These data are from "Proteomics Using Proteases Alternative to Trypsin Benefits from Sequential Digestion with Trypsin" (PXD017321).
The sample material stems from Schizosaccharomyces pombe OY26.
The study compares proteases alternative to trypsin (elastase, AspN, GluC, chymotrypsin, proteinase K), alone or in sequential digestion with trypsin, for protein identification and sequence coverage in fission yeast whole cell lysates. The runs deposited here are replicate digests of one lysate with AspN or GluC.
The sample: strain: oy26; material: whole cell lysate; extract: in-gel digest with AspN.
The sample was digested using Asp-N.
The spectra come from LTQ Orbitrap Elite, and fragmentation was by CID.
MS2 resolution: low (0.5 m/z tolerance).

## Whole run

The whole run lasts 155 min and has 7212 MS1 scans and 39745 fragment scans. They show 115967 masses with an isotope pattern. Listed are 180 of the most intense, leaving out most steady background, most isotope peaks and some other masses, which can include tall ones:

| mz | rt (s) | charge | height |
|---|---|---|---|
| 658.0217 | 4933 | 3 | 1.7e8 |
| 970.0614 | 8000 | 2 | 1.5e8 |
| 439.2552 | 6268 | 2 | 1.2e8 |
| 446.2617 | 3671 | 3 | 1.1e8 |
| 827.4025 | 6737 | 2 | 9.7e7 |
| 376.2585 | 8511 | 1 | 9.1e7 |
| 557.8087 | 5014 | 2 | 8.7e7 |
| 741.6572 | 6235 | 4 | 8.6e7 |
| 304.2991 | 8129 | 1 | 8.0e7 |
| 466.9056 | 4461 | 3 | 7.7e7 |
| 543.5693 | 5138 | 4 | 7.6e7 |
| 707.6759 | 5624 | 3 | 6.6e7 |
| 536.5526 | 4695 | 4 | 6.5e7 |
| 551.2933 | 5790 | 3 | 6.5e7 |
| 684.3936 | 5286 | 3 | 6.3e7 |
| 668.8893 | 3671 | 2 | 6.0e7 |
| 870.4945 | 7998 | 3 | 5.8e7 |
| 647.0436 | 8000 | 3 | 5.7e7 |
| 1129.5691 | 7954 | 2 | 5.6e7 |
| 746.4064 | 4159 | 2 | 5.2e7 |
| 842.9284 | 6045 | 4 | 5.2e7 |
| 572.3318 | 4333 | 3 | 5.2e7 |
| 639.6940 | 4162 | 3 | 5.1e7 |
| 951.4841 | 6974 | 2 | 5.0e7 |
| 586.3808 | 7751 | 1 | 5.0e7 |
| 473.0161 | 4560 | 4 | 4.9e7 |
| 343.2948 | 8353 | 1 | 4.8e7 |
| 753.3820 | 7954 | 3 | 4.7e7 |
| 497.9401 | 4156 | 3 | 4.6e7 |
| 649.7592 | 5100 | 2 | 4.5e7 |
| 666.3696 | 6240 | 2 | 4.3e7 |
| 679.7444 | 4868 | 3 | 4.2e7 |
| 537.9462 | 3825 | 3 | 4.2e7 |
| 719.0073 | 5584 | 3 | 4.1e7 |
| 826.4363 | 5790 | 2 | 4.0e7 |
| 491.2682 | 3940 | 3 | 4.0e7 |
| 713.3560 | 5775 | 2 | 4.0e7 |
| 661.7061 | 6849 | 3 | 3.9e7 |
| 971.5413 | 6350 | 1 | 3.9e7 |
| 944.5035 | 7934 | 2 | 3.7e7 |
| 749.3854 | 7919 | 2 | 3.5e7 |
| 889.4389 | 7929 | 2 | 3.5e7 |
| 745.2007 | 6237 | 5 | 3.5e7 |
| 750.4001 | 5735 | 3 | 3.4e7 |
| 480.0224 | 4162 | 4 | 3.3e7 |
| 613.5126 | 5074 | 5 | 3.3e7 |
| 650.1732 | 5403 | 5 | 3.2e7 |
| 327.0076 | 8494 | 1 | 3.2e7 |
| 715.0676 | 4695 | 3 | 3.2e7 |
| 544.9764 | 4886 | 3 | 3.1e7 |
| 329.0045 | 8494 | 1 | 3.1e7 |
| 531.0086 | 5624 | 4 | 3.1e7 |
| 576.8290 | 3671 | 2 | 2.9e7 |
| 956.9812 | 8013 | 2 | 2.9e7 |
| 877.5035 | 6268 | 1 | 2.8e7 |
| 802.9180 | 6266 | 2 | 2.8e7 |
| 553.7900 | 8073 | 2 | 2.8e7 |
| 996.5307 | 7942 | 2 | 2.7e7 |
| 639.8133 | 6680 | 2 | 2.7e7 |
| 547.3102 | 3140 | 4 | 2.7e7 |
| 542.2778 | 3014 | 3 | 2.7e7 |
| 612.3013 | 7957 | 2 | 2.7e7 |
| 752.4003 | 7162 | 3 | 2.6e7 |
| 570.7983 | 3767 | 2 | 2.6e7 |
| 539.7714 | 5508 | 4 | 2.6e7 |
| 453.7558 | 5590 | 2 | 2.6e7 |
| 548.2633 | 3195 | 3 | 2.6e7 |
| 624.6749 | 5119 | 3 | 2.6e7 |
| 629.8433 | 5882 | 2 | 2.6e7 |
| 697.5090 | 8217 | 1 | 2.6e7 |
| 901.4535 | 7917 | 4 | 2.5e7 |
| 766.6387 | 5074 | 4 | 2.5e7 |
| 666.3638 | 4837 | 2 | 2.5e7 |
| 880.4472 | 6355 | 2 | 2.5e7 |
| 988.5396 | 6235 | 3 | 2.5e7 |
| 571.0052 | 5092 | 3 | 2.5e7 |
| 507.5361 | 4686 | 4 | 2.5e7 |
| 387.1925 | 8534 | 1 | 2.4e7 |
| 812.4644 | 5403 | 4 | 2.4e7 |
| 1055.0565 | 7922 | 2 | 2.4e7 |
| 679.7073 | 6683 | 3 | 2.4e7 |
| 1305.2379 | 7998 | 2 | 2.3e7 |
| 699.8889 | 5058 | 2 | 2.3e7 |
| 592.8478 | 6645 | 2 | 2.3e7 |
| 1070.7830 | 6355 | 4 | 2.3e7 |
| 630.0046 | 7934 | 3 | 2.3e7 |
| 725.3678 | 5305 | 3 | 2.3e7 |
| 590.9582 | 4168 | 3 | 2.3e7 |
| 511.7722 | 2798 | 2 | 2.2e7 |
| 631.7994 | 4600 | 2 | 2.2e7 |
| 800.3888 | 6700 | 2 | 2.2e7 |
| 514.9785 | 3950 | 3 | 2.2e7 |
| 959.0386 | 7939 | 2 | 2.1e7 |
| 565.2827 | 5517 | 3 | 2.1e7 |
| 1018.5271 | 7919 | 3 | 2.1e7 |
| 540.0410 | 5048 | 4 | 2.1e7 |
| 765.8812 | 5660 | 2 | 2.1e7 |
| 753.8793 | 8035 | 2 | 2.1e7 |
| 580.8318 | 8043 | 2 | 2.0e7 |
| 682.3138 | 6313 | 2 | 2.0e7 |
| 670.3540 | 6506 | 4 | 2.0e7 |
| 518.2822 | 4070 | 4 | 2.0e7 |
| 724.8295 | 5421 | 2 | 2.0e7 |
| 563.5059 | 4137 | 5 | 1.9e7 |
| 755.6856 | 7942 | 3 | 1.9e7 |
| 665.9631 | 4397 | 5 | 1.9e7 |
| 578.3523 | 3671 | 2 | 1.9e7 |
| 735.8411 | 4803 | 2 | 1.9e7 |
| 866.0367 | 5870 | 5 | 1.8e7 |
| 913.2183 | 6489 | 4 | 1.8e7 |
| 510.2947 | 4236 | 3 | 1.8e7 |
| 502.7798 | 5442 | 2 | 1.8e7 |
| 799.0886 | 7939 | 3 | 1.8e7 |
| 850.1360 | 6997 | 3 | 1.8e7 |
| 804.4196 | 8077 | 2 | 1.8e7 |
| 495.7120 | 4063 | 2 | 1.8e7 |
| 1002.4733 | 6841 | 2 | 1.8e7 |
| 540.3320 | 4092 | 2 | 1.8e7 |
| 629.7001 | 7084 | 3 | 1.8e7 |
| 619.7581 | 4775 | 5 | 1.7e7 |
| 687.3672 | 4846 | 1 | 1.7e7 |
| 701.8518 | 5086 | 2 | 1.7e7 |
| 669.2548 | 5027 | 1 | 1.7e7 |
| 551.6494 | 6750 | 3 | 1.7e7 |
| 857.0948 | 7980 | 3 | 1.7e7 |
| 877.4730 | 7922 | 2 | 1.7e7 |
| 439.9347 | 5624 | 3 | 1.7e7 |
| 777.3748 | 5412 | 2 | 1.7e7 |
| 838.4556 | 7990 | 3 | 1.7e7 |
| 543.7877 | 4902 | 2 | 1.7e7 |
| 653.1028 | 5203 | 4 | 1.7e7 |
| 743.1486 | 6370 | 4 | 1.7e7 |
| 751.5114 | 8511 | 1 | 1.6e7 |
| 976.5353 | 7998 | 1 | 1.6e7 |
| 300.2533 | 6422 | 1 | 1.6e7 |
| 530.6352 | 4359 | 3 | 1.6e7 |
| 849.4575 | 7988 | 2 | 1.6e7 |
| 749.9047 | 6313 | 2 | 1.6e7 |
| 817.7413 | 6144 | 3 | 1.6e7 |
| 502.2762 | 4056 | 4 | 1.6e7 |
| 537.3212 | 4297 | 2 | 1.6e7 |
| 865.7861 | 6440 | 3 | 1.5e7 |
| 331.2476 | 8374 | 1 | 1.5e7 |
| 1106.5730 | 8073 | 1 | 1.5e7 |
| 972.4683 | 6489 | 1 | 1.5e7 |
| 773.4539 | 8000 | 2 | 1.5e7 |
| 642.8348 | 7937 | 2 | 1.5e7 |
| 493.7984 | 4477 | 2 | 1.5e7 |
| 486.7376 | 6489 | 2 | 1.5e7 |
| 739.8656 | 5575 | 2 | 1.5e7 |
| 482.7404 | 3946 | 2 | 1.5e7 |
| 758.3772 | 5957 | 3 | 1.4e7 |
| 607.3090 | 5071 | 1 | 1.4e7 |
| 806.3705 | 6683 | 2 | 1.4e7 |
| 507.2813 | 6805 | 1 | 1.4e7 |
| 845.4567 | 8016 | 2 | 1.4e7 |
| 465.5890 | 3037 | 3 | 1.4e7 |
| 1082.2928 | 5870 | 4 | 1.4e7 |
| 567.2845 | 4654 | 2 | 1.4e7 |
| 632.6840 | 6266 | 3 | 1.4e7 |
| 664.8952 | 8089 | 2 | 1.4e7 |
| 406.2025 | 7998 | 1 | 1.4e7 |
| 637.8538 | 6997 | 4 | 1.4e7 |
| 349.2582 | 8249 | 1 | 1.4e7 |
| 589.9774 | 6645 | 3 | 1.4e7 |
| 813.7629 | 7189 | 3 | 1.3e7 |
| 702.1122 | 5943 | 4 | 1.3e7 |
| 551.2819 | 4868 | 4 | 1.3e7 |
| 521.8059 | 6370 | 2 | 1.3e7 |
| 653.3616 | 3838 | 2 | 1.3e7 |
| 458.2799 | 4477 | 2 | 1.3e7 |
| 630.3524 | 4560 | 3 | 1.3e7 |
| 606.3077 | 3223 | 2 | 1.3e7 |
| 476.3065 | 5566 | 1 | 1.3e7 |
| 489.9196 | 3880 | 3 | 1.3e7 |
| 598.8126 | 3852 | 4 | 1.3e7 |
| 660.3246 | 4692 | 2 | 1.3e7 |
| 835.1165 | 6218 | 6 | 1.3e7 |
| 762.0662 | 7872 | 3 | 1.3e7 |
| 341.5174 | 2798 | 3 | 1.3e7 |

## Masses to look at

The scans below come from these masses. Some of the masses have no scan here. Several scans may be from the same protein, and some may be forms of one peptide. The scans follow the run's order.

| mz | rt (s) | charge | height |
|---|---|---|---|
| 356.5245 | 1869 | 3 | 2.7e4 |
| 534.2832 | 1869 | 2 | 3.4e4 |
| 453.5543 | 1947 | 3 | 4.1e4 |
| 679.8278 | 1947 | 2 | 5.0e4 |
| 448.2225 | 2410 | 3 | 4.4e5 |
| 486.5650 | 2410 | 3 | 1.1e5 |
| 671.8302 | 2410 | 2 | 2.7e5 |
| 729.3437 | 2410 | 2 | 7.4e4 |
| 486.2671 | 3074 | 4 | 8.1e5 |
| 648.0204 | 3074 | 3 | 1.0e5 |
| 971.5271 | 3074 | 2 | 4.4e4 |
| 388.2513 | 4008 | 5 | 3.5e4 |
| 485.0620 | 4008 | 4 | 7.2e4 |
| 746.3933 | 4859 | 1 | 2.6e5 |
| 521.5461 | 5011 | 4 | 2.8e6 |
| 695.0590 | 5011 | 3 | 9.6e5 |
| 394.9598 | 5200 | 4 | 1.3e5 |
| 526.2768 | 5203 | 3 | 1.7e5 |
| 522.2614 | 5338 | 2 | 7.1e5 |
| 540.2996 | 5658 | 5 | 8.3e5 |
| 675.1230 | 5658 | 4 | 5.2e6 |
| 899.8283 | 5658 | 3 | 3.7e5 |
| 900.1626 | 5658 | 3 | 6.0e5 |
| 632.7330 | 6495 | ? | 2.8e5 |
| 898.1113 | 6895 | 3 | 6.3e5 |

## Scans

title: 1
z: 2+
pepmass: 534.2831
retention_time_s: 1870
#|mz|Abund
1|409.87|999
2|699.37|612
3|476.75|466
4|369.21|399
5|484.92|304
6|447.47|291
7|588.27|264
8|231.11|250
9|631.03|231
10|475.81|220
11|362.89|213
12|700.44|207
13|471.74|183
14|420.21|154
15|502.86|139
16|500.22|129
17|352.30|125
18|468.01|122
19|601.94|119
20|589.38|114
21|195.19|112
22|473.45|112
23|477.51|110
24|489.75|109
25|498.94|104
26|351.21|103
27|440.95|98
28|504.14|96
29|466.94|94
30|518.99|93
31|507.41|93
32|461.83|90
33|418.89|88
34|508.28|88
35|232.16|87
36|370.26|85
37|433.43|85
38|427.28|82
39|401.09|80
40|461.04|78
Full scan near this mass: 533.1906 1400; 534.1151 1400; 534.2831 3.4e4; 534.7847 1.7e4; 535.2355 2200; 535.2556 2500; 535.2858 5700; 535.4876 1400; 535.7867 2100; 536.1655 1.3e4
Rank 1: DLDRAKHGGV
Posterior probability: 0.99
Protein: Large ribosomal subunit protein uL1B (rpl101, O74836) (or a close relative)
What each peak is:
y4-H2O: 351.21
y7++: 362.89
y4: 369.21
y4 13C: 370.26
y8++: 420.21
y9++: 476.75
b4: 500.22
b6: 699.37
b6 13C: 700.44

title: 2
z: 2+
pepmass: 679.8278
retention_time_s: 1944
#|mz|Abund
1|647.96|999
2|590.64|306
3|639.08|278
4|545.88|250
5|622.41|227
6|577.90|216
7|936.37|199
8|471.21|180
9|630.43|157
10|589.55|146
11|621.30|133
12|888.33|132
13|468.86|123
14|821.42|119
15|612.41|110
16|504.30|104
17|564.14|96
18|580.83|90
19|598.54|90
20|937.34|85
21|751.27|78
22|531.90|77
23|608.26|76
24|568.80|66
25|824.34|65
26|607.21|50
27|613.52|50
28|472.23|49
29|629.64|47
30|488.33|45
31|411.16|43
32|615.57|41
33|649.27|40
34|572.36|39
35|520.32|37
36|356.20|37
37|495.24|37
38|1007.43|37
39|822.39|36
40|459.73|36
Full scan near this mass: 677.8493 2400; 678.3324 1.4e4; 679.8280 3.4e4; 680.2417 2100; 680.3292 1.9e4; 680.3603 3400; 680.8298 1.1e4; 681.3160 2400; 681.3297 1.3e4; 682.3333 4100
Rank 1: DRAKHGGVDAM[Oxidation]SV
Posterior probability: 0.99
Protein: Large ribosomal subunit protein uL1B (rpl101, O74836) (or a close relative)
What each peak is:
b9++: 468.86
b4: 471.21
b4 13C: 472.23
b10++: 504.30
b11++: 577.90
b5: 608.26
b12++: 621.30
y12++: 622.41
y8: 751.27
b8: 821.42
b8 13C: 822.39
y9: 888.33
b9: 936.37
b9 13C: 937.34
b10: 1007.43

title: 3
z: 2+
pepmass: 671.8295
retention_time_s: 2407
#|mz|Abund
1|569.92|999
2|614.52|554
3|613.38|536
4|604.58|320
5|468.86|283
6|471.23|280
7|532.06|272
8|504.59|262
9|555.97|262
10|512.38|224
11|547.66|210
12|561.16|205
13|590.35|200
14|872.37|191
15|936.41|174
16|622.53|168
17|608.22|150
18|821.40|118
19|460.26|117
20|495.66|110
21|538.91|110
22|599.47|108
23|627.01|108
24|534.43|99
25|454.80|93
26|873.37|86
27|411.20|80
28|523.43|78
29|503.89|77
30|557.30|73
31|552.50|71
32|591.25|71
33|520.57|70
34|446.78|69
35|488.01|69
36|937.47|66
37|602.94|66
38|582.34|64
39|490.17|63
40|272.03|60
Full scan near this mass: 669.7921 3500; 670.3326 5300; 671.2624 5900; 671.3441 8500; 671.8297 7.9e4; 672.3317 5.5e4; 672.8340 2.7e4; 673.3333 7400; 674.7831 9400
Against scan 2, this peptide measures about 16.00 Da lighter. Recurring here: scan 2's b4, b5, b8, b9 and b9++. Shifted by that mass, divided by the ion's charge: that scan's b11++ to 569.92, b12++ to 613.38, y9 to 872.37, y12++ to 614.52.
Rank 1: DRAKHGGVDAMSV
Posterior probability: 0.99
Protein: Large ribosomal subunit protein uL1B (rpl101, O74836) (or a close relative)
What each peak is:
b2: 272.03
b8++: 411.20
b9++: 468.86
b4: 471.23
b11++: 569.92
b5-H2O: 590.35
b5: 608.22
b12++: 613.38
y12++: 614.52
b8: 821.40
y9: 872.37
y9 13C: 873.37
b9: 936.41
b9 13C: 937.47

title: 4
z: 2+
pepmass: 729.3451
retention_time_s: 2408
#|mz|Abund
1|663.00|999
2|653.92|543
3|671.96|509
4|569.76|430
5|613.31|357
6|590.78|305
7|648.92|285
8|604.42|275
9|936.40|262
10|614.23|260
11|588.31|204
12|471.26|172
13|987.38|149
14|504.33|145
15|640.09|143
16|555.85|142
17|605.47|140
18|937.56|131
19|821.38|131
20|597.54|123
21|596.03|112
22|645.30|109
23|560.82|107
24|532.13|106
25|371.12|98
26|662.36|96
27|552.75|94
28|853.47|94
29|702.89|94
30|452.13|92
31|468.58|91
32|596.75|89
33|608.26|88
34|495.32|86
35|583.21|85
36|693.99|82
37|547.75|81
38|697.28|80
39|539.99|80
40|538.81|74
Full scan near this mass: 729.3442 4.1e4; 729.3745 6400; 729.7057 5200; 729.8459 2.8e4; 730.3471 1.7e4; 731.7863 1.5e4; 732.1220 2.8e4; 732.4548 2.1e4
Against scan 3, the neutral mass is about 115.03 Da heavier. The peaks in common include that scan's b4, b5, b8, b9, b11++ and b12++. Shifted by that mass, divided by the ion's charge: that scan's y9 to 987.38 (y10 here), y12++ to 671.96 (y13++ here).
Rank 1: DRAKHGGVDAMSVD
Posterior probability: 0.99
Protein: Large ribosomal subunit protein uL1B (rpl101, O74836) (or a close relative)
What each peak is:
b4: 471.26
b11++: 569.76
b5: 608.26
b12++: 613.31
b13++ or y13-H2O++: 663.00
y13++: 671.96
b8: 821.38
b9: 936.40
b9 13C: 937.56
y10: 987.38

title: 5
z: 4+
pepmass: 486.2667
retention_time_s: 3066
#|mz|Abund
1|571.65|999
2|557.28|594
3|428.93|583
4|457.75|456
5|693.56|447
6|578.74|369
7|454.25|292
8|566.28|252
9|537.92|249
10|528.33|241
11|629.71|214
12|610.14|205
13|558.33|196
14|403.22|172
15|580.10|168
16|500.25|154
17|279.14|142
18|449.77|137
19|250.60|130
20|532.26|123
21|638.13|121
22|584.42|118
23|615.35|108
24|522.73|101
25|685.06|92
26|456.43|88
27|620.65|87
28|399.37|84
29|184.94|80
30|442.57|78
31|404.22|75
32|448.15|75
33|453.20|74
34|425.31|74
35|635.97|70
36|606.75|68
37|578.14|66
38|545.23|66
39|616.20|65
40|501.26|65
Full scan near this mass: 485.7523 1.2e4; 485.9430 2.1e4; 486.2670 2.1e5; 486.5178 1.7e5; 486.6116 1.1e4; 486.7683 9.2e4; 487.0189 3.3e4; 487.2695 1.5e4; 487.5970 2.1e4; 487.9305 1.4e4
Rank 1: DDTSRSIIRNVKGPVRE
Posterior probability: 0.99
Protein: Small ribosomal subunit protein eS28A (rps2801, P0CT79)
What each peak is:
y4++: 250.60
y5++ or b5-H2O++: 279.14
y3: 403.22
y8++: 449.77
y4: 500.25
y4 13C: 501.26
b9++: 522.73
y14+++: 537.92
y5: 557.28
y5 13C: 558.33
y15+++: 571.65
b10++: 580.10
y10++: 584.42
b11++: 629.71
b12++: 693.56

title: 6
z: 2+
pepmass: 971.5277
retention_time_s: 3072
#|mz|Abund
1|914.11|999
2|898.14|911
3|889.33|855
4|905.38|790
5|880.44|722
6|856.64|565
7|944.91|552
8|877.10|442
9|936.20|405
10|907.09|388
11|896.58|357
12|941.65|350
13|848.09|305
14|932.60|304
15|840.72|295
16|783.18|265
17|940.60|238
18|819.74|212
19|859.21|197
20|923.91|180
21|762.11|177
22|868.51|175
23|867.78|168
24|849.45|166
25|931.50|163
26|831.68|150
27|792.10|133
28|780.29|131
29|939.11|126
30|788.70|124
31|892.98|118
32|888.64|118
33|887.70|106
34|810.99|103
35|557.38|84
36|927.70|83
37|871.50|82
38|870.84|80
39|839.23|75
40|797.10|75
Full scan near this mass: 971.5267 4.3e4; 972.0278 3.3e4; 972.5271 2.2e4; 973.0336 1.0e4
Rank 1: DDTSRSIIRNVKGPVRE
Posterior probability: 0.90
Protein: Small ribosomal subunit protein eS28A (rps2801, P0CT79)
What each peak is:
y5: 557.38
y14-H2O++: 797.10
y15++: 856.64
b8-NH3: 871.50
b8: 888.64
y16++: 914.11

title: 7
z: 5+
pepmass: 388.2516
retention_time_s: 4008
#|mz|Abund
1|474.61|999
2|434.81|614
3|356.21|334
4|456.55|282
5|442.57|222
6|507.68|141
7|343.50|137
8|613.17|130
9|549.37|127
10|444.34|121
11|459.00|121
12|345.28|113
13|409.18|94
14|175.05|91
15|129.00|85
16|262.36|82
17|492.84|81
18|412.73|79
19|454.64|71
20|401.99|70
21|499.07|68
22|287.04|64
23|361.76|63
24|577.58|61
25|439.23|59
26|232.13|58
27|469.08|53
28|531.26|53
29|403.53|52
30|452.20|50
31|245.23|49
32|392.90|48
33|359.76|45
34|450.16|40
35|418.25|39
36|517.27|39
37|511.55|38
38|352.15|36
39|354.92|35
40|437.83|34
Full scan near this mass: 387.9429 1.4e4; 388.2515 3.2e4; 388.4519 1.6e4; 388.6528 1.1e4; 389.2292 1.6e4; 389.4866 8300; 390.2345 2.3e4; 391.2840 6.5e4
Rank 1: DSSKVPVKLAKVIKVLGR
Posterior probability: 0.99
Protein: Small ribosomal subunit protein eS28A (rps2801, P0CT79)
What each peak is:
y1 or a2: 175.05
y2: 232.13
y6++: 343.50
y3: 345.28
y11+++: 409.18
b4: 418.25
y4: 444.34
y13+++: 474.61
y14+++: 507.68
b5: 517.27
y10++: 549.37
b11++: 577.58
y11++: 613.17

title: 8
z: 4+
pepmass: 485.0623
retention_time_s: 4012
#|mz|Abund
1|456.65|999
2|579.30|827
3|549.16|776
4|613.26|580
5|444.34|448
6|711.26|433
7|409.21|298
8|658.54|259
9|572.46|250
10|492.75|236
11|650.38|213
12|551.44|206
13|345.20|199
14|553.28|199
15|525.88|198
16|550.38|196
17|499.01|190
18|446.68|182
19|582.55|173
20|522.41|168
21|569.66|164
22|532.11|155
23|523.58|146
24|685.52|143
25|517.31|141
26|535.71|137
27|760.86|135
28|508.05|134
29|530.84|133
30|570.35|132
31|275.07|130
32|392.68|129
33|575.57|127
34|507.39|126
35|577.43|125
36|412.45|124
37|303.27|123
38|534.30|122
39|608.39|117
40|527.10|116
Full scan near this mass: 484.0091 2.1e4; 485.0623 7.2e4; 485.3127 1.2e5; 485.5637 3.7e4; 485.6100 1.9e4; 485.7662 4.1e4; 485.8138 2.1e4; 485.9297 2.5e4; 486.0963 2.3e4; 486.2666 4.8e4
Same neutral mass as scan 7, at another charge and at about the same time. The peaks in common include that scan's b5, b11++, y3, y4, y10++ and y11++.
Rank 1: DSSKVPVKLAKVIKVLGR
Posterior probability: 0.99
Protein: Small ribosomal subunit protein eS28A (rps2801, P0CT79)
What each peak is:
y3: 345.20
y4: 444.34
b5: 517.31
y10++: 549.16
y5: 572.46
b11++: 577.43
y16+++: 579.30
y11++: 613.26
y6: 685.52
y13++: 711.26

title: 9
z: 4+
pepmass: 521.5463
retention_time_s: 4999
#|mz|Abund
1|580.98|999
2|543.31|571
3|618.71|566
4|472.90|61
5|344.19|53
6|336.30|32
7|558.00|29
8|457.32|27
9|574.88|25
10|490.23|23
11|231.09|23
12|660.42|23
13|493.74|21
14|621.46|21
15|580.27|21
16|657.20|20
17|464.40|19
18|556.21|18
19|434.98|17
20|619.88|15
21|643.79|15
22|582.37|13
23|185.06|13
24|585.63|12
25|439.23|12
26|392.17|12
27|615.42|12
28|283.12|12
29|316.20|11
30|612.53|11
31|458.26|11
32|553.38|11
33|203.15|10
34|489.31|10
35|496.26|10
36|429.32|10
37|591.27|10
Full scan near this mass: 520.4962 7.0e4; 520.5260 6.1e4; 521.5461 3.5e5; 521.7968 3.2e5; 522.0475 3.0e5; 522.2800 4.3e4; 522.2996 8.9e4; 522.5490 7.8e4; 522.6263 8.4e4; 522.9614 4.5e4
Rank 1: DDILVLLESEREARRLR
Posterior probability: 0.99
Protein: Small ribosomal subunit protein eS28A (rps2801, P0CT79)
What each peak is:
b2: 231.09
y5++: 336.30
b3: 344.19
b4: 457.32
b4 13C: 458.26
y8++ or y13+++: 543.31
y14+++: 580.98
y15+++: 618.71

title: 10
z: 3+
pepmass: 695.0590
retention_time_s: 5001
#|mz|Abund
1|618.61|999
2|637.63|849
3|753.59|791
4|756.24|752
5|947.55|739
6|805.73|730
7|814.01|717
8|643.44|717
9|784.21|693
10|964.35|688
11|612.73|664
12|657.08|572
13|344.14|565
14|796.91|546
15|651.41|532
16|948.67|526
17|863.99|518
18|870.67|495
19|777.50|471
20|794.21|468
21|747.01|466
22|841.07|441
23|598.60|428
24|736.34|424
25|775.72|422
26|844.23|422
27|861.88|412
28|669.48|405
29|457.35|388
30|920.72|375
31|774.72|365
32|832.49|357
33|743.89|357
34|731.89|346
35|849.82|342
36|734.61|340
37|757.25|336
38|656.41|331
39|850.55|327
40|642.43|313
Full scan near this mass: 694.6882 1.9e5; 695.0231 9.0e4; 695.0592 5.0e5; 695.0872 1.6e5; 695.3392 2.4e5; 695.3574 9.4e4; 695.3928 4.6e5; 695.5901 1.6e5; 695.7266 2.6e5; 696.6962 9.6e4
Rank 1: DDILVLLESEREARRLR
Posterior probability: 0.90
Protein: Small ribosomal subunit protein eS28A (rps2801, P0CT79)
What each peak is:
b3: 344.14
b4: 457.35
b11++: 642.43
b6: 669.48
y13++: 814.01
y14++: 870.67

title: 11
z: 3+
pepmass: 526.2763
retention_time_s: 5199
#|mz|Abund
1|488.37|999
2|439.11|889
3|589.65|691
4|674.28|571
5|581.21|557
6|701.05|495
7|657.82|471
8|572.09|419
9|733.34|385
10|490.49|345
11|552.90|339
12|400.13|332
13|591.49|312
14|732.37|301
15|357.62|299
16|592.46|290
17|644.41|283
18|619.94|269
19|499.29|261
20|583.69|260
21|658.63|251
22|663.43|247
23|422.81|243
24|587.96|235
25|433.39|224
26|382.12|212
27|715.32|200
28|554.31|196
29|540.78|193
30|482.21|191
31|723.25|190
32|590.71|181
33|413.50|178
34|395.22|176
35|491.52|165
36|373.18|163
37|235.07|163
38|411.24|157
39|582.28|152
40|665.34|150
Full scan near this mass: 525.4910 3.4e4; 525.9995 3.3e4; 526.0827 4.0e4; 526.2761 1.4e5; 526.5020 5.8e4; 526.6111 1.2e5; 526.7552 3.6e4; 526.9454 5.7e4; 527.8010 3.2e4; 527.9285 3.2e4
Rank 1: DFHVFSPDKPFKL
Posterior probability: 0.90
Protein: Putative hydrolase C777.06c (SPCC777.06c, O74545)
What each peak is:
a2: 235.07
b3-H2O: 382.12
b3: 400.13
y7++: 422.81
y11+++: 439.11
b4: 499.29
y10++: 589.65
y11++: 657.82
b6: 733.34

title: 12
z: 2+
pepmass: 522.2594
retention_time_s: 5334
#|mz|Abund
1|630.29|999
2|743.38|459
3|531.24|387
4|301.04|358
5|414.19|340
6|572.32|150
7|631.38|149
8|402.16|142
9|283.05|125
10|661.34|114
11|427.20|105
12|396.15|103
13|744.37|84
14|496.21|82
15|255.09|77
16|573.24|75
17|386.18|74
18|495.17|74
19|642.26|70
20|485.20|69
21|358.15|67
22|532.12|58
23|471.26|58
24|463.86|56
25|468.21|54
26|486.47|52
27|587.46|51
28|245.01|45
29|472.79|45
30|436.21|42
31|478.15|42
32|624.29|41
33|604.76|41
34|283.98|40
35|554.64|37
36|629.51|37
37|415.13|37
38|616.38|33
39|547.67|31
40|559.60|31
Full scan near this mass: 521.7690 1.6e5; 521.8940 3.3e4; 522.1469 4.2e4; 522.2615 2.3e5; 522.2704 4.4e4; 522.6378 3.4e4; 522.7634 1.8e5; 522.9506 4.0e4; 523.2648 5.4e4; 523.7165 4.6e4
Rank 1: DGQIVEFHV
Posterior probability: 0.99
Protein: Putative hydrolase C777.06c (SPCC777.06c, O74545)
What each peak is:
y2: 255.09
b3-H2O: 283.05
b3: 301.04
a4: 386.18
b4-H2O: 396.15
y3: 402.16
b4: 414.19
b4 13C: 415.13
y7-H2O++: 427.20
y7++: 436.21
a5: 485.20
b5-H2O: 495.17
b5-NH3: 496.21
y4: 531.24
y4 13C: 532.12
b6-H2O: 624.29
y5: 630.29
y5 13C: 631.38
b6: 642.26
y6: 743.38
y6 13C: 744.37

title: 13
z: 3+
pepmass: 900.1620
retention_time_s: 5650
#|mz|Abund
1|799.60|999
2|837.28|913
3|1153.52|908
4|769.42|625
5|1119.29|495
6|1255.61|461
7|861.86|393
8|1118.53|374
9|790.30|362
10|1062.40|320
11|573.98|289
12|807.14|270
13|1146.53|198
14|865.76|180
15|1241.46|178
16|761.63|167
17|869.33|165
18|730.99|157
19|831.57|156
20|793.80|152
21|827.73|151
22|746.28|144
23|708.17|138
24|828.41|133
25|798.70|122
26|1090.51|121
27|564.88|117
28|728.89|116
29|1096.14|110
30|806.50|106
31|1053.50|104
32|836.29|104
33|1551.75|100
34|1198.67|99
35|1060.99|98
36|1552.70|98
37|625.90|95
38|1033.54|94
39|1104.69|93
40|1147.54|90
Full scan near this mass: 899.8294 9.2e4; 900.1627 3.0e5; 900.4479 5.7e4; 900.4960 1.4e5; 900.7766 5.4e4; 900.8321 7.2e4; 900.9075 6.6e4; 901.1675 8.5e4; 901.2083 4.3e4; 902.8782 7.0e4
Rank 1: DKRFSGTIKLPNVPRPNMAIC[Carbamidomethyl]ILG via the M+1 peak
Posterior probability: 0.90
Protein: Large ribosomal subunit protein uL1B (rpl101, O74836)
What each peak is:
b10++: 573.98
b13++: 728.89
b20+++: 746.28
b21+++: 799.60
b22+++: 837.28
y23+++: 861.86
b9: 1033.54
b19++: 1062.40
b20++: 1118.53
b10: 1146.53
b10 13C: 1147.54
b21++: 1198.67
y11: 1241.46
b22++: 1255.61
y14: 1551.75
y14 13C: 1552.70

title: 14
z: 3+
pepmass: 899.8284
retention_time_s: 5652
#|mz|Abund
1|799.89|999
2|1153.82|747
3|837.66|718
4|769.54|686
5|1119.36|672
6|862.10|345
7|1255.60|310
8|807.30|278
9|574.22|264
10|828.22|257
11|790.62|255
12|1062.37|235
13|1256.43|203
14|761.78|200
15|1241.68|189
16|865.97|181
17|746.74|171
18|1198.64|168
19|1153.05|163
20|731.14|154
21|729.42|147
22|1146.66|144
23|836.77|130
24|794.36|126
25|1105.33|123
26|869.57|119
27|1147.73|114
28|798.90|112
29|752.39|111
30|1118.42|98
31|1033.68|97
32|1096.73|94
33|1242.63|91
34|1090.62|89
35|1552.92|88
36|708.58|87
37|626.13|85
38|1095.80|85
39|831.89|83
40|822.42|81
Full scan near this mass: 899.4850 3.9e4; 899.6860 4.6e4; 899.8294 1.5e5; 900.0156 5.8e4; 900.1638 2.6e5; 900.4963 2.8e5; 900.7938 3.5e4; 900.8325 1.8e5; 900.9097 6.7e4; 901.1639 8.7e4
Rank 1: DKRFSGTIKLPNVPRPNMAIC[Carbamidomethyl]ILG
Posterior probability: 0.90
Protein: Large ribosomal subunit protein uL1B (rpl101, O74836)
What each peak is:
b10++: 574.22
b19+++: 708.58
b21+++: 799.89
b9: 1033.68
b19++: 1062.37
b10: 1146.66
b10 13C: 1147.73
b21++: 1198.64
y11: 1241.68
y11 13C: 1242.63
b22++: 1255.60

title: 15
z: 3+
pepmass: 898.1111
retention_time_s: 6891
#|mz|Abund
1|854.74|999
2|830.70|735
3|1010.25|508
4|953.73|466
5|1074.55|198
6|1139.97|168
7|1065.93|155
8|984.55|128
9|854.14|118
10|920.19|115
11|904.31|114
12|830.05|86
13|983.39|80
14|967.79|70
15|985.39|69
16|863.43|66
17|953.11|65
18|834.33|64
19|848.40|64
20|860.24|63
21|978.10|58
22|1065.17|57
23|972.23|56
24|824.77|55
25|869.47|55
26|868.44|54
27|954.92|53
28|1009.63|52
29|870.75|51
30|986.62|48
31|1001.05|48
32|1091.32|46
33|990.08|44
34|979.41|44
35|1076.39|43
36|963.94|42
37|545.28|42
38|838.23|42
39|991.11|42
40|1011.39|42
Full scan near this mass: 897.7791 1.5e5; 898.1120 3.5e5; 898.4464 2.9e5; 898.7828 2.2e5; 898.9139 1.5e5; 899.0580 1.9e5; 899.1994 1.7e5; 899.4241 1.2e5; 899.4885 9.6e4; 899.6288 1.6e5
Rank 1: DSPNMQLVVPNNFQQMFIHHPVV via the M+1 peak
Posterior probability: 0.35
Could also be: DSPNMQLVVPNN[Deamidated]FQQMFIHHPVV (0.20); DSPNMQLVVPN[Deamidated]NFQQMFIHHPVV (0.20); DSPNMQLVVPNNFQQ[Deamidated]MFIHHPVV (0.05); anything else (0.20)
Either deamidation, or the instrument picked a heavier isotope.
Protein: Protein slt1 (slt1, O13791)
What each peak is for the first candidate:
b5: 545.28
y21+++: 830.70
y14++: 854.74
b8-NH3: 868.44
y15++: 904.31
y16++: 953.73
y8: 979.41
b9: 984.55
b9 13C: 985.39
y17++: 1010.25
y18++: 1074.55
y19++: 1139.97

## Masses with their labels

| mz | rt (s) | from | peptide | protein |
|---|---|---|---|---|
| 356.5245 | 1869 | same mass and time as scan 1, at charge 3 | DLDRAKHGGV | rpl101 (or a close relative) |
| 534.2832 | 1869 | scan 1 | DLDRAKHGGV | rpl101 (or a close relative) |
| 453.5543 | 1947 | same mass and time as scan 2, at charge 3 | DRAKHGGVDAM[Oxidation]SV | rpl101 (or a close relative) |
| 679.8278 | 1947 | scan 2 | DRAKHGGVDAM[Oxidation]SV | rpl101 (or a close relative) |
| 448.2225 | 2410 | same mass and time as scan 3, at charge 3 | DRAKHGGVDAMSV | rpl101 (or a close relative) |
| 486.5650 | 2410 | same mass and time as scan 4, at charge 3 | DRAKHGGVDAMSVD | rpl101 (or a close relative) |
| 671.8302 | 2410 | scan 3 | DRAKHGGVDAMSV | rpl101 (or a close relative) |
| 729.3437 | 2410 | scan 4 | DRAKHGGVDAMSVD | rpl101 (or a close relative) |
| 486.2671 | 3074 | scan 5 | DDTSRSIIRNVKGPVRE | rps2801 |
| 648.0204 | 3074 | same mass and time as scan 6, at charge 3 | DDTSRSIIRNVKGPVRE | rps2801 |
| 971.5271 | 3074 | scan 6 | DDTSRSIIRNVKGPVRE | rps2801 |
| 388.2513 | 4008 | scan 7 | DSSKVPVKLAKVIKVLGR | rps2801 |
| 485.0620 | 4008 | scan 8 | DSSKVPVKLAKVIKVLGR | rps2801 |
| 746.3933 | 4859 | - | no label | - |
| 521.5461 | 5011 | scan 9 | DDILVLLESEREARRLR | rps2801 |
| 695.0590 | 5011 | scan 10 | DDILVLLESEREARRLR | rps2801 |
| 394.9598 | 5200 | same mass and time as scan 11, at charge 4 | DFHVFSPDKPFKL | SPCC777.06c |
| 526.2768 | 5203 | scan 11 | DFHVFSPDKPFKL | SPCC777.06c |
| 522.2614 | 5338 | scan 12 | DGQIVEFHV | SPCC777.06c |
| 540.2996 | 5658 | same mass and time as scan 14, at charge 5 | DKRFSGTIKLPNVPRPNMAIC[Carbamidomethyl]ILG | rpl101 |
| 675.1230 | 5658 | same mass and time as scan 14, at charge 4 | DKRFSGTIKLPNVPRPNMAIC[Carbamidomethyl]ILG | rpl101 |
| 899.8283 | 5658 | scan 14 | DKRFSGTIKLPNVPRPNMAIC[Carbamidomethyl]ILG | rpl101 |
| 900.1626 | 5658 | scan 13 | DKRFSGTIKLPNVPRPNMAIC[Carbamidomethyl]ILG via the M+1 peak | rpl101 |
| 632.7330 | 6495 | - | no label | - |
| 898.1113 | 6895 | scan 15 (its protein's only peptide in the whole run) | DSPNMQLVVPNNFQQMFIHHPVV via the M+1 peak (uncertain) | slt1 (rests on one peptide) |

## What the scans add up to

- Scans 1, 2, 3, 4, 13 and 14: 4 peptides of Large ribosomal subunit protein uL1B (rpl101, O74836). These scans cover residues 45-68 and 72-87 of its 216 residues. 3 of the peptides could also come from a close relative.
- Scans 5, 6, 7, 8, 9 and 10: 3 peptides of Small ribosomal subunit protein eS28A (rps2801, P0CT79). These scans cover residues 2-19 and 35-68 of its 68 residues.
- Scans 11 and 12: 2 peptides of Putative hydrolase C777.06c (SPCC777.06c, O74545). These scans cover residues 158-170 and 293-301 of its 301 residues.